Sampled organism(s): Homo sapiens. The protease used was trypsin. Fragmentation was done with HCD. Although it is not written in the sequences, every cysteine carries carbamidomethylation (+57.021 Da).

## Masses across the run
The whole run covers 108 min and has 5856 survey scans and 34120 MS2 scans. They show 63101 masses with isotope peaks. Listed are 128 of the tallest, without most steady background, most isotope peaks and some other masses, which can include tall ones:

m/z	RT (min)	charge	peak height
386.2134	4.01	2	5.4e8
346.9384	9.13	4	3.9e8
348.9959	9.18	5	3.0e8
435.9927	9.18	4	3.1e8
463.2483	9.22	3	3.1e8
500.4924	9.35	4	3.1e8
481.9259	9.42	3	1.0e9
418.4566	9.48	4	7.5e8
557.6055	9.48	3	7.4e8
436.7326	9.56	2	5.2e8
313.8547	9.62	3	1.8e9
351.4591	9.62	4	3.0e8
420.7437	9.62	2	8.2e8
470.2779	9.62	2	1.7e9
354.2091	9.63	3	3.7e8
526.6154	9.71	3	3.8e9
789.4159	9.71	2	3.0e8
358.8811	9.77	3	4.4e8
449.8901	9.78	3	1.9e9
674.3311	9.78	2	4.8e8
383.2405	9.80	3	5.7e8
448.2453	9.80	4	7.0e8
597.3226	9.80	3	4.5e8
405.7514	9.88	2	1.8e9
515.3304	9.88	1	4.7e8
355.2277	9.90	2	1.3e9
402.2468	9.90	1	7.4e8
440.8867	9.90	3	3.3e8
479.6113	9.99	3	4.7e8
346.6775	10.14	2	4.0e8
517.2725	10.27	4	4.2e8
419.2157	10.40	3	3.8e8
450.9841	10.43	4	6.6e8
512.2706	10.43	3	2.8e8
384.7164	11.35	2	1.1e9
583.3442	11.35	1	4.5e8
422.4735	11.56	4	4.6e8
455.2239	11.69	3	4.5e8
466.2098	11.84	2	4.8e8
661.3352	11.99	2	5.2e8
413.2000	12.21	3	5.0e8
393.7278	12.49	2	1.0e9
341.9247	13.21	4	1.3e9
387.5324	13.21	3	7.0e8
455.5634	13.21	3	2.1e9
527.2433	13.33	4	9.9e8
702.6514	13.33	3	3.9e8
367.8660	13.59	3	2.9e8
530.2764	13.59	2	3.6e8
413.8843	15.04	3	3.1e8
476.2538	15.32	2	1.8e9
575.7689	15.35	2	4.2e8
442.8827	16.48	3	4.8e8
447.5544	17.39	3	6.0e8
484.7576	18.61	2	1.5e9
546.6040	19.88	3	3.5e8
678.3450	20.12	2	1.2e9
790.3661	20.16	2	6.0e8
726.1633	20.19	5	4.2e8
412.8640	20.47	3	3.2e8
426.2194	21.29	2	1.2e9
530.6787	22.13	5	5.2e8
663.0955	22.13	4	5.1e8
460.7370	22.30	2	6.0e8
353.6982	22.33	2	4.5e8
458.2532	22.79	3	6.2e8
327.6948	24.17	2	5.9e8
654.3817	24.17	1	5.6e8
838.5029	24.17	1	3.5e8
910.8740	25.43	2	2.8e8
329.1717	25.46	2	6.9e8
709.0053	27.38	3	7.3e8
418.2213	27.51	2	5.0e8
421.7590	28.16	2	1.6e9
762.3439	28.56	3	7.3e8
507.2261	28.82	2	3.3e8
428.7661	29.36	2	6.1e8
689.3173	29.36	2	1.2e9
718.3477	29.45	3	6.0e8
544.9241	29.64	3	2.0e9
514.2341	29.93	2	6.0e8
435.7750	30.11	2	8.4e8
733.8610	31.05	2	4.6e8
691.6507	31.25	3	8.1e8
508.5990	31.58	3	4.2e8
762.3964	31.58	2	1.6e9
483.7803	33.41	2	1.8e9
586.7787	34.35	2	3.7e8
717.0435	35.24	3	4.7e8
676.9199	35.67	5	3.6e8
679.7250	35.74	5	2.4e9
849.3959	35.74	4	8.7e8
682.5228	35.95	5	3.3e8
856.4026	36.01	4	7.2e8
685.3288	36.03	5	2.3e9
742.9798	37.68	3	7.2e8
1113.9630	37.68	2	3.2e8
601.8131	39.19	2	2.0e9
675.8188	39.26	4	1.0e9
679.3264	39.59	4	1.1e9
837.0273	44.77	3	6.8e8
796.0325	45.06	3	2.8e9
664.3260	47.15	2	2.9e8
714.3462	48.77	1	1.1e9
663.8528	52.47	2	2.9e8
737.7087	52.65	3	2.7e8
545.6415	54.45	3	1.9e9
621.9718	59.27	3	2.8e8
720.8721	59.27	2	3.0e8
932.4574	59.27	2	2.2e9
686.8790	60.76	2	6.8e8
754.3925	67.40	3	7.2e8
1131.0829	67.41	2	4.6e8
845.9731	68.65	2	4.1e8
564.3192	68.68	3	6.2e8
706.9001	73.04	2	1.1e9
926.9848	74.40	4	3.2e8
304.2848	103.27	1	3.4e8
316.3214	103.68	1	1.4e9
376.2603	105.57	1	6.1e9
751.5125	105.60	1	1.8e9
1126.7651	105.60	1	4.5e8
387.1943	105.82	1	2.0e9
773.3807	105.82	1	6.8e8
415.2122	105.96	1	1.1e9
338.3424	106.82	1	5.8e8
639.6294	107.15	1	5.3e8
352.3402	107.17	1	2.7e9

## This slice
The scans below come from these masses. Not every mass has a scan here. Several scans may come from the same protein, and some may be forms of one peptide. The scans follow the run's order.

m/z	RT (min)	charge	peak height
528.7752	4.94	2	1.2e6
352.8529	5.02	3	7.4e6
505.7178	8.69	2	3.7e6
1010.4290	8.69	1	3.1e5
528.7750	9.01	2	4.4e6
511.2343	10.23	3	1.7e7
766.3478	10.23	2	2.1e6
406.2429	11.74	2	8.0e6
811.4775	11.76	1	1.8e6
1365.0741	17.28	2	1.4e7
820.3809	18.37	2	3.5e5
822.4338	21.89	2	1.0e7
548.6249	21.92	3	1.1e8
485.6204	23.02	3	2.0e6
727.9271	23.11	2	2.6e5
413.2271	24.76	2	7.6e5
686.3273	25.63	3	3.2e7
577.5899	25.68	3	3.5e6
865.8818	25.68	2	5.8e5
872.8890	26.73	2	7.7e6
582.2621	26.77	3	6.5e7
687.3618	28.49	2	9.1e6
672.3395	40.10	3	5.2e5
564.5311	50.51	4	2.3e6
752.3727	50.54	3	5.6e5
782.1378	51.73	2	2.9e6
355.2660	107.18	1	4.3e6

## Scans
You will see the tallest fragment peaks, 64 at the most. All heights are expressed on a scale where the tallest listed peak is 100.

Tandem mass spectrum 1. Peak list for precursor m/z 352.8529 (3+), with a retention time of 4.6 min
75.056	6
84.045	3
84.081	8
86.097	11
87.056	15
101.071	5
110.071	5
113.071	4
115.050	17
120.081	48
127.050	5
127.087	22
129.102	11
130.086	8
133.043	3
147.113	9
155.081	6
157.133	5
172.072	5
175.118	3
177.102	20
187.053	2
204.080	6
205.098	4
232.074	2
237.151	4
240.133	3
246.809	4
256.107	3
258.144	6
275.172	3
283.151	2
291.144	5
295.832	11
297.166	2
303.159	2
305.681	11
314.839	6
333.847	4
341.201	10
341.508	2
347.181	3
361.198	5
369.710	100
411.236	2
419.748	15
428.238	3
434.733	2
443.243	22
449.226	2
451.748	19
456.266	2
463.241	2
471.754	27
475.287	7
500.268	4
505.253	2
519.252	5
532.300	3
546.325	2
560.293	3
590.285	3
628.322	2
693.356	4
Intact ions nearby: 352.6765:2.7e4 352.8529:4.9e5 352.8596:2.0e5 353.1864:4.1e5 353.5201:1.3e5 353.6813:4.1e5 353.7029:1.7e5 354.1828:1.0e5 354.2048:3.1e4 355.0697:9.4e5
Leading candidate: GGGFGAHGR(me2)GR (0.85)
Protein: RNA-binding protein 3 (RBM3, P98179)
Assignments: 175.118: y1, 237.151: y4++, 305.681: y5++, 341.201: y6++, 369.710: y7++, 443.243: y8++, 295.832: y8+++, 471.754: y9++, 314.839: y9+++, 500.268: y10++, 333.847: y10+++, 115.050: b2, 172.072: b3, 456.266: y4-NH3, 297.166: y5-NH3++, 361.198: y7-NH3++, 434.733: y8-NH3++, 463.241: y9-NH3++, 87.056: a2, 347.181: parent-NH3+++, 177.102: internal GF-CO, 205.098: internal GF, 110.071: immonium H, 120.081: immonium F

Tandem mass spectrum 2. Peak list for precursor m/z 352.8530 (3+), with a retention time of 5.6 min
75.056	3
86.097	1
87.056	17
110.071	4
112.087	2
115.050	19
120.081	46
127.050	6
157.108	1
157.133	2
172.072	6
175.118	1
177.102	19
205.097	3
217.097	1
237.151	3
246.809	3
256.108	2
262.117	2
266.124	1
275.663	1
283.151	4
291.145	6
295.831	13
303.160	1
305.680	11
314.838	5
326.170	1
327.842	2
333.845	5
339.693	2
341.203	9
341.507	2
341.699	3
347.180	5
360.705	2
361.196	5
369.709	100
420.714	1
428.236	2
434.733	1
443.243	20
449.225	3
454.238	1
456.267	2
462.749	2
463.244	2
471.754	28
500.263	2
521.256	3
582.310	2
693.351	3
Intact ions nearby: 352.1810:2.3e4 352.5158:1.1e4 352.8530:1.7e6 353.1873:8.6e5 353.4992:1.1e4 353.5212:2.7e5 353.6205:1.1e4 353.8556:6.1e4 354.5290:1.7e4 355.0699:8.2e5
Same precursor as scan 1. Shared peaks include that scan's y5++, y7++, y8++, y8+++, y9++, y9+++, y10++ and y10+++.
Leading candidate: GGGFGAHGR(me2)GR (0.85)
Protein: RNA-binding protein 3 (RBM3, P98179)
Assignments: 175.118: y1, 237.151: y4++, 305.680: y5++, 369.709: y7++, 443.243: y8++, 295.831: y8+++, 471.754: y9++, 314.838: y9+++, 500.263: y10++, 333.845: y10+++, 115.050: b2, 172.072: b3, 157.108: y1-H2O, 456.267: y4-NH3, 361.196: y7-NH3++, 434.733: y8-NH3++, 463.244: y9-NH3++, 87.056: a2, 347.180: parent-NH3+++, 177.102: internal GF-CO, 205.097: internal GF, 262.117: internal GGF, 266.124: internal GAH, 110.071: immonium H, 112.087: immonium R-NH3, 120.081: immonium F

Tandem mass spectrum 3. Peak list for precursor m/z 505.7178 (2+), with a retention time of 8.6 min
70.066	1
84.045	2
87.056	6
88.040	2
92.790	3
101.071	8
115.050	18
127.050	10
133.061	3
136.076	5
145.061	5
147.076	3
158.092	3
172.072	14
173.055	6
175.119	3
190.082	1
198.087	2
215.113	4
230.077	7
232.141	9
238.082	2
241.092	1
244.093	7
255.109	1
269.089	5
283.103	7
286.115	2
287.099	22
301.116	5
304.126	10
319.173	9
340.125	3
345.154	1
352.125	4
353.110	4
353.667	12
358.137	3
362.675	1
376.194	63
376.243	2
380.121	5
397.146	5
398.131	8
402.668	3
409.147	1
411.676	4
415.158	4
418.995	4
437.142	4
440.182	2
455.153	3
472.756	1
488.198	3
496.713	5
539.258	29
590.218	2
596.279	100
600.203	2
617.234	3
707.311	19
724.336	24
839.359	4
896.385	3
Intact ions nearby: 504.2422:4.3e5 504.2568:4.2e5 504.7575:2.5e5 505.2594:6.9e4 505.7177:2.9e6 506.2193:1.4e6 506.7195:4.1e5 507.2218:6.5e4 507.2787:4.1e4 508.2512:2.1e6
Leading candidate: GGGDQGYGSGR (0.99)
Protein: RNA-binding protein 3 (RBM3, P98179)
Assignments: 175.119: y1, 232.141: y2, 319.173: y3, 376.194: y4, 539.258: y5, 596.279: y6, 724.336: y7, 362.675: y7++, 839.359: y8, 896.385: y9, 115.050: b2, 172.072: b3, 287.099: b4, 415.158: b5, 158.092: y1-NH3, 215.113: y2-NH3, 707.311: y7-NH3, 353.667: y7-H2O++, 411.676: y8-NH3++, 440.182: y9-NH3++, 269.089: b4-H2O, 397.146: b5-H2O, 398.131: b5-NH3, 455.153: b6-NH3, 617.234: b7-H2O, 87.056: a2, 496.713: parent-H2O++, 127.050: internal GS-H2O, 145.061: internal GS, 173.055: internal GD, 230.077: internal GGD, 244.093: internal DQ, 301.116: internal GDQ, 358.137: internal GGDQ, 84.045: immonium Q-NH3, 88.040: immonium D, 101.071: immonium Q, 136.076: immonium Y

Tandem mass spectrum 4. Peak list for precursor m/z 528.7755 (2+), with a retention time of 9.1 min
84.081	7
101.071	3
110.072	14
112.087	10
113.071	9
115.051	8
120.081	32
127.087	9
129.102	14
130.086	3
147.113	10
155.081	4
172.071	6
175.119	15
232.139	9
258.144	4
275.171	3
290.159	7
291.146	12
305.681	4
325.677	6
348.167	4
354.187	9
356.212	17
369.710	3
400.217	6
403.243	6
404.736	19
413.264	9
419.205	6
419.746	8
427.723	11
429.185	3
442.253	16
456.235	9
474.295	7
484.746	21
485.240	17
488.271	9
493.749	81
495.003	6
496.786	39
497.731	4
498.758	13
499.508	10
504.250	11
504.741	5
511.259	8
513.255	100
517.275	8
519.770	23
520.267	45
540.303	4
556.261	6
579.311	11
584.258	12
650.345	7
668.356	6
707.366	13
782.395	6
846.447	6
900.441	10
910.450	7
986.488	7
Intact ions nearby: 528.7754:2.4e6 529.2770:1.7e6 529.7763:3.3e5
Same neutral mass as scan 1, in a different charge state, but 4 min later. Recurring here: that scan's b2, b3, y1, y5++ and y7++.
Leading candidate: GGGFGAHGR(me2)GR (0.70)
Protein: RNA-binding protein 3 (RBM3, P98179), if the peptide is right
Assignments: 175.119: y1, 232.139: y2, 305.681: y5++, 369.710: y7++, 115.051: b2, 172.071: b3, 584.258: b7, 429.185: b6-H2O, 556.261: a7, 519.770: parent-H2O++, 520.267: parent-NH3++, 110.072: immonium H, 112.087: immonium R-NH3, 120.081: immonium F

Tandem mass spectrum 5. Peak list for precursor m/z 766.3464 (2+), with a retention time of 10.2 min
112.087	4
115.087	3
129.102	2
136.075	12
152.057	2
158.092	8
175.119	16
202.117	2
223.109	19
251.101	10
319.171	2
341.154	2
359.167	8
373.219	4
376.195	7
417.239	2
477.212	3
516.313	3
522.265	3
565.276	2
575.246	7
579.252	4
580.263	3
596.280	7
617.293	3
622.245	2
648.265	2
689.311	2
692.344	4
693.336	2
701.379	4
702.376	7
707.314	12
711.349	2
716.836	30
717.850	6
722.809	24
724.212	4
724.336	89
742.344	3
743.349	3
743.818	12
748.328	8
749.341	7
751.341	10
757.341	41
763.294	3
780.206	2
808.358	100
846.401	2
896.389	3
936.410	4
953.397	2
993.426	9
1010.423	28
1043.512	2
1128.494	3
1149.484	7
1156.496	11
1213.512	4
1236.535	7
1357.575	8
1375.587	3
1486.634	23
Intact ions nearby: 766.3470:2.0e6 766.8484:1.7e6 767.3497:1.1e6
Relative to scan 3, this peptide measures about 521.26 Da heavier. The peaks in common include scan 3's y1, y3, y4, y6, y7 and y9. Moved by the same mass: scan 3's b3 to 693.336 (b7 here), b4 to 808.358 (b8 here), b5 to 936.410 (b9 here).
Leading candidate: SYSR(me2)GGGDQGYGSGR (0.85)
Protein: RNA-binding protein 3 (RBM3, P98179)
Assignments: 175.119: y1, 319.171: y3, 376.195: y4, 596.280: y6, 724.336: y7, 896.389: y9, 953.397: y10, 477.212: y10++, 1010.423: y11, 251.101: b2, 522.265: b4, 693.336: b7, 808.358: b8, 936.410: b9, 993.426: b10, 1156.496: b11, 1213.512: b12, 1357.575: b14, 158.092: y1-NH3, 359.167: y4-NH3, 579.252: y6-NH3, 707.314: y7-NH3, 223.109: a2, 757.341: parent-H2O++, 112.087: immonium R-NH3, 136.075: immonium Y

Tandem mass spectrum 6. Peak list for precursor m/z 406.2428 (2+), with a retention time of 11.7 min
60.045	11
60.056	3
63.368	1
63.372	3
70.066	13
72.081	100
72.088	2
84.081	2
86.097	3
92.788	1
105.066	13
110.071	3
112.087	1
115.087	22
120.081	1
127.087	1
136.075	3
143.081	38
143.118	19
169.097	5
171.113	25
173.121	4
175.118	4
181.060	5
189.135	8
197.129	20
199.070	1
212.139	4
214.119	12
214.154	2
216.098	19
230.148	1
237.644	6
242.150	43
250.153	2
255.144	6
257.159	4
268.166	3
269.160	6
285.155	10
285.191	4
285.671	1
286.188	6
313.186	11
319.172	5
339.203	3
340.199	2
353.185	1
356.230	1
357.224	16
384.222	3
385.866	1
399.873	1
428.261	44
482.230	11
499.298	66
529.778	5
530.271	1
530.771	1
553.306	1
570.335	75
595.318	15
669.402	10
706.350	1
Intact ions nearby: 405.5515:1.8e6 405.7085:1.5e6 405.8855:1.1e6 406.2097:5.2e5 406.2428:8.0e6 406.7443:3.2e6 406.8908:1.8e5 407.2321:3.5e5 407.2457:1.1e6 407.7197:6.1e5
Leading candidate: AAVAAAAPR(me) (0.99)
Protein: Polyadenylate-binding protein 4 (PABPC4, Q13310)
Assignments: 189.135: y1, 286.188: y2, 357.224: y3, 428.261: y4, 499.298: y5, 250.153: y5++, 570.335: y6, 285.671: y6++, 669.402: y7, 143.081: b2, 242.150: b3, 313.186: b4, 384.222: b5, 269.160: y2-NH3, 340.199: y3-NH3, 553.306: y6-NH3, 115.087: a2, 214.154: a3, 285.191: a4, 356.230: a5, 143.118: internal AV-CO, 169.097: internal AP, 171.113: internal AV, 214.119: internal AAA, 285.155: internal AAAA, 70.066: immonium P, 72.081: immonium V

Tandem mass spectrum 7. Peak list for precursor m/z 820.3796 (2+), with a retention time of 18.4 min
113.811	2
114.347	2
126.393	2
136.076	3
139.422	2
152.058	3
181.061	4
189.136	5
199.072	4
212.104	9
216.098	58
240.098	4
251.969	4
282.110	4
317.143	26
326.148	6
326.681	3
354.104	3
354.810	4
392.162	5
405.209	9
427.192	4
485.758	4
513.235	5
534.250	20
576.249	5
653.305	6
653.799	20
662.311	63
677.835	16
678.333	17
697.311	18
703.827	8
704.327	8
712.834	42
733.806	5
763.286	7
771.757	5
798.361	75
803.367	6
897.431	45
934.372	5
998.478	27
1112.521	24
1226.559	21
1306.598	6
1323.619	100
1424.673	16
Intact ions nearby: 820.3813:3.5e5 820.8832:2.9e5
Leading candidate: SQTPNNTVTYESER(me) (0.99)
Protein: E3 ubiquitin-protein ligase RLIM (RLIM, Q9NVW2)
Assignments: 189.136: y1, 405.209: y3, 534.250: y4, 697.311: y5, 798.361: y6, 897.431: y7, 998.478: y8, 1112.521: y9, 1226.559: y10, 1323.619: y11, 662.311: y11++, 1424.673: y12, 712.834: y12++, 216.098: b2, 317.143: b3, 1306.598: y11-NH3, 653.305: y11-H2O++, 653.799: y11-NH3++, 703.827: y12-H2O++, 704.327: y12-NH3++, 199.072: b2-NH3, 212.104: internal PN, 326.148: internal PNN, 427.192: internal TPNN, 136.076: immonium Y

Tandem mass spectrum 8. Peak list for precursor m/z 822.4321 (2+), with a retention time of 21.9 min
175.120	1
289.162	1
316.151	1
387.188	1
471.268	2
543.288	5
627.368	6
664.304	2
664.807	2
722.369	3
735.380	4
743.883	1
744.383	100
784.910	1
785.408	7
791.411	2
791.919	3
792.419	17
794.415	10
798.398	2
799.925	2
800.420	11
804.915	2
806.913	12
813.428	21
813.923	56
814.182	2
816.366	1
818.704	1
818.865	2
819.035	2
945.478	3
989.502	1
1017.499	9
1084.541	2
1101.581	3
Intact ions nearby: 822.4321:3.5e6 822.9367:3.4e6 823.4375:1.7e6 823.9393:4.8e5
Leading candidate: (ac)-TTAARPTFEPAR(me)GGR (0.90)
Protein: Spliceosome-associated protein CWC15 homolog (CWC15, Q9P013)
Assignments: 175.120: y1, 289.162: y3, 627.368: y6, 1101.581: y10, 316.151: b3, 387.188: b4, 543.288: b5, 1017.499: b9, 735.380: b14++, 989.502: a9, 813.428: parent-H2O++, 813.923: parent-NH3++

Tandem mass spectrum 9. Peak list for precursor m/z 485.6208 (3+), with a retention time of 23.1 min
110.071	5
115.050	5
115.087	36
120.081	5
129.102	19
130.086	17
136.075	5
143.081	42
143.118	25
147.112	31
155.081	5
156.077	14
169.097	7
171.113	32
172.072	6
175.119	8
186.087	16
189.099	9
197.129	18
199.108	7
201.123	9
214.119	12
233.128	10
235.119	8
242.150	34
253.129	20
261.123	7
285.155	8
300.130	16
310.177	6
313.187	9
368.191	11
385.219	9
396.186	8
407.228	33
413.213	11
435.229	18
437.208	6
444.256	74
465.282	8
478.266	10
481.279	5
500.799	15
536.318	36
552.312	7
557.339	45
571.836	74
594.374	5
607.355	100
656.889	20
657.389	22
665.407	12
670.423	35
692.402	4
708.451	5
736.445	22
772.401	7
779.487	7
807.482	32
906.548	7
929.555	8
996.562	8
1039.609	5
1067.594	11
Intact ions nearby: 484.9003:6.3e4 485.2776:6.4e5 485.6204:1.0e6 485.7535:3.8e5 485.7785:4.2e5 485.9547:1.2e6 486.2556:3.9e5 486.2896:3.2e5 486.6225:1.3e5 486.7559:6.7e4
Relative to scan 6, this peptide measures about 643.37 Da heavier. Shared peaks include scan 6's b2, b3 and b4. Shifted by that mass, divided by the ion's charge: scan 6's y2 to 929.555 (y8 here), y5++ to 571.836 (y11++ here), y6++ to 607.355 (y12++ here).
Leading candidate: AAVAAAAPR(me2)AVAPYK (0.85)
Protein: Polyadenylate-binding protein 4 (PABPC4, Q13310)
Assignments: 147.112: y1, 310.177: y2, 407.228: y3, 478.266: y4, 929.555: y8, 465.282: y8++, 500.799: y9++, 536.318: y10++, 571.836: y11++, 607.355: y12++, 656.889: y13++, 692.402: y14++, 143.081: b2, 242.150: b3, 313.187: b4, 807.482: b9, 129.102: y1-H2O, 130.086: y1-NH3, 115.087: a2, 779.487: a9, 143.118: internal AV-CO, 169.097: internal AP, 171.113: internal AV, 214.119: internal AAA, 233.128: internal PY-CO, 261.123: internal PY, 285.155: internal AAAA, 136.075: immonium Y, 657.389: y13++ iso1

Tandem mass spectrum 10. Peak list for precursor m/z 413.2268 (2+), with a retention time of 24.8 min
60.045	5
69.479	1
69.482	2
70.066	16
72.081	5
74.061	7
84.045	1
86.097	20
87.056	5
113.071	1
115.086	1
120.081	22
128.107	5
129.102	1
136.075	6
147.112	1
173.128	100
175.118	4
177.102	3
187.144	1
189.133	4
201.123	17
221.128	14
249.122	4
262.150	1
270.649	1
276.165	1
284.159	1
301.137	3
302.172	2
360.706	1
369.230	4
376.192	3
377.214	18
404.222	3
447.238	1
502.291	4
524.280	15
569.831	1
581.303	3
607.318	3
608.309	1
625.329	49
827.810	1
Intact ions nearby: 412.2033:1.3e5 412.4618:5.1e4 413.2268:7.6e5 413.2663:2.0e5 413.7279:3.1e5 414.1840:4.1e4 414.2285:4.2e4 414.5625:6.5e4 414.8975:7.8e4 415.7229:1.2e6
Leading candidate: SITFTSR(me) (0.50) or SLTFTSR(me) (0.50)
Protein: PHD finger protein 3 (PHF3, Q92576) (or a close relative)
Assignments (top candidate): 189.133: y1, 276.165: y2, 377.214: y3, 524.280: y4, 625.329: y5, 201.123: b2, 302.172: b3, 607.318: y5-H2O, 608.309: y5-NH3, 360.706: y6-H2O++, 284.159: b3-H2O, 60.045: a1, 173.128: a2, 404.222: parent-H2O++, 221.128: internal TF-CO, 249.122: internal TF, 74.061: immonium T, 86.097: immonium L/I, 120.081: immonium F

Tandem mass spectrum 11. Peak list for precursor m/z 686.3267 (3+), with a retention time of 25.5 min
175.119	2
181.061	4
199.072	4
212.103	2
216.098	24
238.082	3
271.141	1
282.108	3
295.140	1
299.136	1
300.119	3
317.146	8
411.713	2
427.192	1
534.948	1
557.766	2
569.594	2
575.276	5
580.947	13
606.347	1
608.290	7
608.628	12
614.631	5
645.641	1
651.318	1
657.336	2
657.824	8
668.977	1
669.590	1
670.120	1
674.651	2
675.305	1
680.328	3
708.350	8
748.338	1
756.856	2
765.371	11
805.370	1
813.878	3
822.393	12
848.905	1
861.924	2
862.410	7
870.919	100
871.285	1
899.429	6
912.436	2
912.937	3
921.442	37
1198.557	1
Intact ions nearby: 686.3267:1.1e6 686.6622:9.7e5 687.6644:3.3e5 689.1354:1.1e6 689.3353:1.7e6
Compared with scan 7, the neutral mass is about 417.21 Da heavier. Shared peaks include scan 7's b2 and b3. Shifted by that mass, divided by the ion's charge: that scan's y1 to 606.347 (y5 here), y11++ to 870.919 (y15++ here), y12++ to 921.442 (y16++ here).
Leading candidate: SQTPNNTVTYESER(me)GGFR (0.98)
Protein: E3 ubiquitin-protein ligase RLIM (RLIM, Q9NVW2)
Assignments: 175.119: y1, 606.347: y5, 411.713: y7++, 557.766: y9++, 608.290: y10++, 657.824: y11++, 708.350: y12++, 765.371: y13++, 822.393: y14++, 870.919: y15++, 580.947: y15+++, 921.442: y16++, 614.631: y16+++, 216.098: b2, 317.146: b3, 1198.557: y10-NH3, 756.856: y13-NH3++, 813.878: y14-NH3++, 862.410: y15-NH3++, 912.436: y16-H2O++, 912.937: y16-NH3++, 199.072: b2-NH3, 299.136: b3-H2O, 300.119: b3-NH3, 680.328: parent-H2O+++, 212.103: internal PN, 427.192: internal TPNN

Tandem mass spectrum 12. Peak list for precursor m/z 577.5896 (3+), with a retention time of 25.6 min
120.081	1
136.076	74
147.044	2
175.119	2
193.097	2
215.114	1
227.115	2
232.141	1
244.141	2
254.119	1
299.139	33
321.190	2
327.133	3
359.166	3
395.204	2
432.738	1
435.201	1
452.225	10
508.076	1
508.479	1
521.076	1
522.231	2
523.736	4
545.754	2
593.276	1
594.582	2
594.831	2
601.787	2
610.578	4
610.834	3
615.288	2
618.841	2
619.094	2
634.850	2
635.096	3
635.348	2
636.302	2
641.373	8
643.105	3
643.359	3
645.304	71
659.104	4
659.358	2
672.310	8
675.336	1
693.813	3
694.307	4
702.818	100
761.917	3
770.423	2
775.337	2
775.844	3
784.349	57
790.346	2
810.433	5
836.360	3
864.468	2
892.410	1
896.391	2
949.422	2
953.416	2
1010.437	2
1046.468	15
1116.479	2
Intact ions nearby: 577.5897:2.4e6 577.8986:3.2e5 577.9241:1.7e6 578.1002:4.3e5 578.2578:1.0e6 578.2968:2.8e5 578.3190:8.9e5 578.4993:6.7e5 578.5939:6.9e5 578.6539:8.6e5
Leading candidate: YYDSRPGGYGYGYGR (0.99)
Protein: RNA-binding protein 3 (RBM3, P98179)
Assignments: 175.119: y1, 232.141: y2, 395.204: y3, 452.225: y4, 615.288: y5, 672.310: y6, 949.422: y9, 1046.468: y10, 523.736: y10++, 601.787: y11++, 645.304: y12++, 702.818: y13++, 784.349: y14++, 327.133: b2, 896.391: b8, 1116.479: b10, 215.114: y2-NH3, 435.201: y4-NH3, 593.276: y11-NH3++, 636.302: y12-H2O++, 693.813: y13-H2O++, 694.307: y13-NH3++, 775.337: y14-H2O++, 775.844: y14-NH3++, 299.139: a2, 244.141: internal SR, 359.166: internal DSR, 522.231: internal YDSR, 136.076: immonium Y

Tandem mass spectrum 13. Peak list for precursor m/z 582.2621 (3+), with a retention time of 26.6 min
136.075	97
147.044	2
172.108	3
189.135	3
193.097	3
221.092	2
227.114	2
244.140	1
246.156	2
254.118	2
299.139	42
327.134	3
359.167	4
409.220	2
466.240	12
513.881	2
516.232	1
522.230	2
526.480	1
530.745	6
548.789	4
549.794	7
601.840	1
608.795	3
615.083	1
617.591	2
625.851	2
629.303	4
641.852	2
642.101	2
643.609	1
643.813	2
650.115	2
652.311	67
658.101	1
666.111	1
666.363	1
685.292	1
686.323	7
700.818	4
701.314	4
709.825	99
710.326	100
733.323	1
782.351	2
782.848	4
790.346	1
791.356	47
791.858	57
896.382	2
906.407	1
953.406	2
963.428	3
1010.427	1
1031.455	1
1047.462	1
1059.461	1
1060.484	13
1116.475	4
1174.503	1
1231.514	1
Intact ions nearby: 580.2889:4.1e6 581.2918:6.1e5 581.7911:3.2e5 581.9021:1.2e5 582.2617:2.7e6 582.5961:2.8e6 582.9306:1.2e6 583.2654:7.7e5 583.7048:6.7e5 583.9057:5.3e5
Compared with scan 12, this peptide measures about 14.02 Da heavier. The peaks in common include scan 12's b2, b8 and b10. Moved by the same mass: that scan's y1 to 189.135, y2 to 246.156, y3 to 409.220, y4 to 466.240, y5 to 629.303.
Leading candidate: YYDSRPGGYGYGYGR(me) (0.99)
Protein: RNA-binding protein 3 (RBM3, P98179)
Assignments: 189.135: y1, 246.156: y2, 409.220: y3, 466.240: y4, 629.303: y5, 686.323: y6, 906.407: y8, 963.428: y9, 1060.484: y10, 530.745: y10++, 608.795: y11++, 652.311: y12++, 709.825: y13++, 791.356: y14++, 327.134: b2, 685.292: b5, 782.351: b6, 896.382: b8, 1116.475: b10, 172.108: y1-NH3, 522.230: y10-NH3++, 700.818: y13-H2O++, 701.314: y13-NH3++, 782.848: y14-NH3++, 299.139: a2, 193.097: internal GY-CO, 221.092: internal GY, 244.140: internal SR, 359.167: internal DSR, 136.075: immonium Y, 710.326: y13++ iso1, 791.858: y14++ iso1

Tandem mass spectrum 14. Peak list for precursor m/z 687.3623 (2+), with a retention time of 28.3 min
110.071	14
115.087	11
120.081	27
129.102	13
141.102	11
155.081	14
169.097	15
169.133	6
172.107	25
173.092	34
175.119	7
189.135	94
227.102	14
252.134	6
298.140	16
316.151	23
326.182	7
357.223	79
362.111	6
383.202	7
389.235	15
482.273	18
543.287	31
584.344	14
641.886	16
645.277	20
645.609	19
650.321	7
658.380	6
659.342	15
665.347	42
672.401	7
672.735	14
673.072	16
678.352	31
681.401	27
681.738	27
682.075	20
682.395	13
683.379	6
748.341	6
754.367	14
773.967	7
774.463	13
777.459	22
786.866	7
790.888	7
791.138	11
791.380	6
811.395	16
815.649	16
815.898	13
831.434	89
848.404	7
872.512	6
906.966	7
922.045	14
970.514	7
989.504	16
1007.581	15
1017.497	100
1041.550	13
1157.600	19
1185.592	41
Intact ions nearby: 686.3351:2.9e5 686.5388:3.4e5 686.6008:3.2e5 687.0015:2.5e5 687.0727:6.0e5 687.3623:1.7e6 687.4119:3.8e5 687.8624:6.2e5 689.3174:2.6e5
Relative to scan 8, the neutral mass is about 270.14 Da lighter. Shared peaks include scan 8's b3, b5 and b9. Moved by the same mass: that scan's y6 to 357.223 (y3 here), y10 to 831.434 (y7 here).
Leading candidate: (ac)-TTAARPTFEPAR(me) (0.90)
Protein: Spliceosome-associated protein CWC15 homolog (CWC15, Q9P013)
Assignments: 189.135: y1, 357.223: y3, 831.434: y7, 316.151: b3, 543.287: b5, 1017.497: b9, 1185.592: b11, 172.107: y1-NH3, 970.514: y8-NH3, 1041.550: y9-NH3, 227.102: b2-H2O, 298.140: b3-H2O, 989.504: a9, 1157.600: a11, 678.352: parent-H2O++, 141.102: internal PA-CO, 155.081: internal TA-H2O, 169.097: internal PA, 173.092: internal TA, 120.081: immonium F

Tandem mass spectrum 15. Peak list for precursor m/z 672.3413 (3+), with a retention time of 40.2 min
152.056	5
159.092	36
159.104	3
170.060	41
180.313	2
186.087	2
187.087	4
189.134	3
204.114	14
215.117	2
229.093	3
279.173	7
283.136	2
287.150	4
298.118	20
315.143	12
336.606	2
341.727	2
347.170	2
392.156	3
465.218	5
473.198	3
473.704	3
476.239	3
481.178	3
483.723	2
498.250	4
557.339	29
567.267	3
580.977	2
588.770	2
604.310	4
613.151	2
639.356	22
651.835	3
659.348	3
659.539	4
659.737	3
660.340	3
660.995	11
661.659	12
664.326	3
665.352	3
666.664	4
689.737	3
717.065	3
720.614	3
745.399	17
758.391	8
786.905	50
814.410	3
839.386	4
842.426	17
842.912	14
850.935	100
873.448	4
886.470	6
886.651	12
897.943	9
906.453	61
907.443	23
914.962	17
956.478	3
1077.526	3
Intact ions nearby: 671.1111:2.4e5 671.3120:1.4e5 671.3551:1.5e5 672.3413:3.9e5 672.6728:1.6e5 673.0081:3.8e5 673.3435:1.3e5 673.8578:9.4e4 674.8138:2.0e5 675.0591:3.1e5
Leading candidate: WQQGGRPQGFQGMPSAIR(me) (0.99)
Protein: Polyadenylate-binding protein 4 (PABPC4, Q13310)
Assignments: 189.134: y1, 557.339: y5, 279.173: y5++, 745.399: y7, 873.448: y8, 651.835: y12++, 758.391: y14++, 786.905: y15++, 850.935: y16++, 914.962: y17++, 315.143: b2, 498.250: b9++, 664.326: b12++, 842.426: y16-NH3++, 906.453: y17-NH3++, 298.118: b2-NH3, 287.150: a2, 666.664: parent-NH3+++, 186.087: internal QG, 159.092: immonium W

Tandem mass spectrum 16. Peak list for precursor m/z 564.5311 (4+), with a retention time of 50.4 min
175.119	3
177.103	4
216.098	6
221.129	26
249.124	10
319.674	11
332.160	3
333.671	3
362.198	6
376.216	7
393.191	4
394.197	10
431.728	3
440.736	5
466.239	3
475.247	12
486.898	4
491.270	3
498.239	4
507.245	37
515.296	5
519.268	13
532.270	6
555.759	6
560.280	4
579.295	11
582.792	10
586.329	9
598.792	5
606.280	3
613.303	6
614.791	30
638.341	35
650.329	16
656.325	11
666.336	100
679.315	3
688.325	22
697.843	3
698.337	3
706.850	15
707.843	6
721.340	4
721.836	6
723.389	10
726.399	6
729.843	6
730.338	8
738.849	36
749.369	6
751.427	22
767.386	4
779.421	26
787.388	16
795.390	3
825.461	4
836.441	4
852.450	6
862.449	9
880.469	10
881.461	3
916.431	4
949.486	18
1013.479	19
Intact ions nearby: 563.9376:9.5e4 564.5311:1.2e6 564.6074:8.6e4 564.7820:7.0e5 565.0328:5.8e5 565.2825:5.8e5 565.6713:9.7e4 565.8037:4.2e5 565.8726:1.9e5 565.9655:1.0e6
Leading candidate: SR(me)GFGFITFTNPEHASVAM(ox)R (0.99)
Protein: RNA-binding protein 3 (RBM3, P98179)
Assignments: 175.119: y1, 393.191: y3, 579.295: y5, 650.329: y6, 787.388: y7, 394.197: y7++, 916.431: y8, 1013.479: y9, 507.245: y9++, 614.791: y11++, 688.325: y12++, 738.849: y13++, 795.390: y14++, 519.268: b5, 666.336: b6, 333.671: b6++, 779.421: b7, 880.469: b8, 440.736: b8++, 515.296: y5-CH4SO, 586.329: y6-CH4SO, 723.389: y7-CH4SO, 362.198: y7-CH4SO++, 949.486: y9-CH4SO, 475.247: y9-CH4SO++, 498.239: y9-H2O++, 555.759: y10-NH3++, 582.792: y11-CH4SO++, 606.280: y11-NH3++, 656.325: y12-CH4SO++, 679.315: y12-H2O++, 706.850: y13-CH4SO++, 729.843: y13-H2O++, 730.338: y13-NH3++, 862.449: b8-H2O, 431.728: b8-H2O++, 613.303: b11-NH3++, 491.270: a5, 638.341: a6, 751.427: a7, 560.280: parent-NH3++++, 216.098: internal TN, 221.129: internal TF-CO, 249.124: internal TF

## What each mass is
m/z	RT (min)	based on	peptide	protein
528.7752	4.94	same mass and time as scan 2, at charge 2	GGGFGAHGR(me2)GR	RBM3
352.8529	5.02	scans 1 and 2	GGGFGAHGR(me2)GR	RBM3
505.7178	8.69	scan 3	GGGDQGYGSGR	RBM3
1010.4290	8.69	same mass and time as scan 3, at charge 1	GGGDQGYGSGR	RBM3
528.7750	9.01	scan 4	GGGFGAHGR(me2)GR (uncertain)	RBM3, if the peptide is right
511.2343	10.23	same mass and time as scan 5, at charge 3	SYSR(me2)GGGDQGYGSGR	RBM3
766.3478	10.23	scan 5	SYSR(me2)GGGDQGYGSGR	RBM3
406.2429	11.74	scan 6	AAVAAAAPR(me)	PABPC4
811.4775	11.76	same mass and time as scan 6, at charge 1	AAVAAAAPR(me)	PABPC4
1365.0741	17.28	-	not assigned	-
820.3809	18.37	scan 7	SQTPNNTVTYESER(me)	RLIM
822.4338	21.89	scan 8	(ac)-TTAARPTFEPAR(me)GGR	CWC15
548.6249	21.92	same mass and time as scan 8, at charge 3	(ac)-TTAARPTFEPAR(me)GGR	CWC15
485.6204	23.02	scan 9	AAVAAAAPR(me2)AVAPYK	PABPC4
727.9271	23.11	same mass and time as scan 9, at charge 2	AAVAAAAPR(me2)AVAPYK	PABPC4
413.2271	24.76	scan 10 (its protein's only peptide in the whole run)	SITFTSR(me) (I or L uncertain)	PHF3 (or a close relative) (rests on one peptide)
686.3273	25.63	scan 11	SQTPNNTVTYESER(me)GGFR	RLIM
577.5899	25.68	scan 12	YYDSRPGGYGYGYGR	RBM3
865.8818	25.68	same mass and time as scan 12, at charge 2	YYDSRPGGYGYGYGR	RBM3
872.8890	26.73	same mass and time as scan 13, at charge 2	YYDSRPGGYGYGYGR(me)	RBM3
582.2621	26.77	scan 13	YYDSRPGGYGYGYGR(me)	RBM3
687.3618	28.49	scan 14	(ac)-TTAARPTFEPAR(me)	CWC15
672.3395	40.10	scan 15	WQQGGRPQGFQGMPSAIR(me)	PABPC4
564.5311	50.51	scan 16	SR(me)GFGFITFTNPEHASVAM(ox)R	RBM3
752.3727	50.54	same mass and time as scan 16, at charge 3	SR(me)GFGFITFTNPEHASVAM(ox)R	RBM3
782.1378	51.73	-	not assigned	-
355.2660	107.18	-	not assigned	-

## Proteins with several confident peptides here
- Scans 1, 2, 3, 5, 12, 13 and 16: 5 peptides of RNA-binding protein 3 (RBM3, P98179). These scans cover residues 46-65 and 91-131 of its 157 residues. Scan 4 may belong here too.
- Scans 6, 9 and 15: 3 peptides of Polyadenylate-binding protein 4 (PABPC4, Q13310). These scans cover residues 437-454 and 510-524 of its 644 residues.
- Scans 7 and 11: 2 peptides of E3 ubiquitin-protein ligase RLIM (RLIM, Q9NVW2). These scans cover residues 347-364 of its 624 residues.
- Scans 8 and 14: 2 peptides of Spliceosome-associated protein CWC15 homolog (CWC15, Q9P013). These scans cover residues 2-16 of its 229 residues.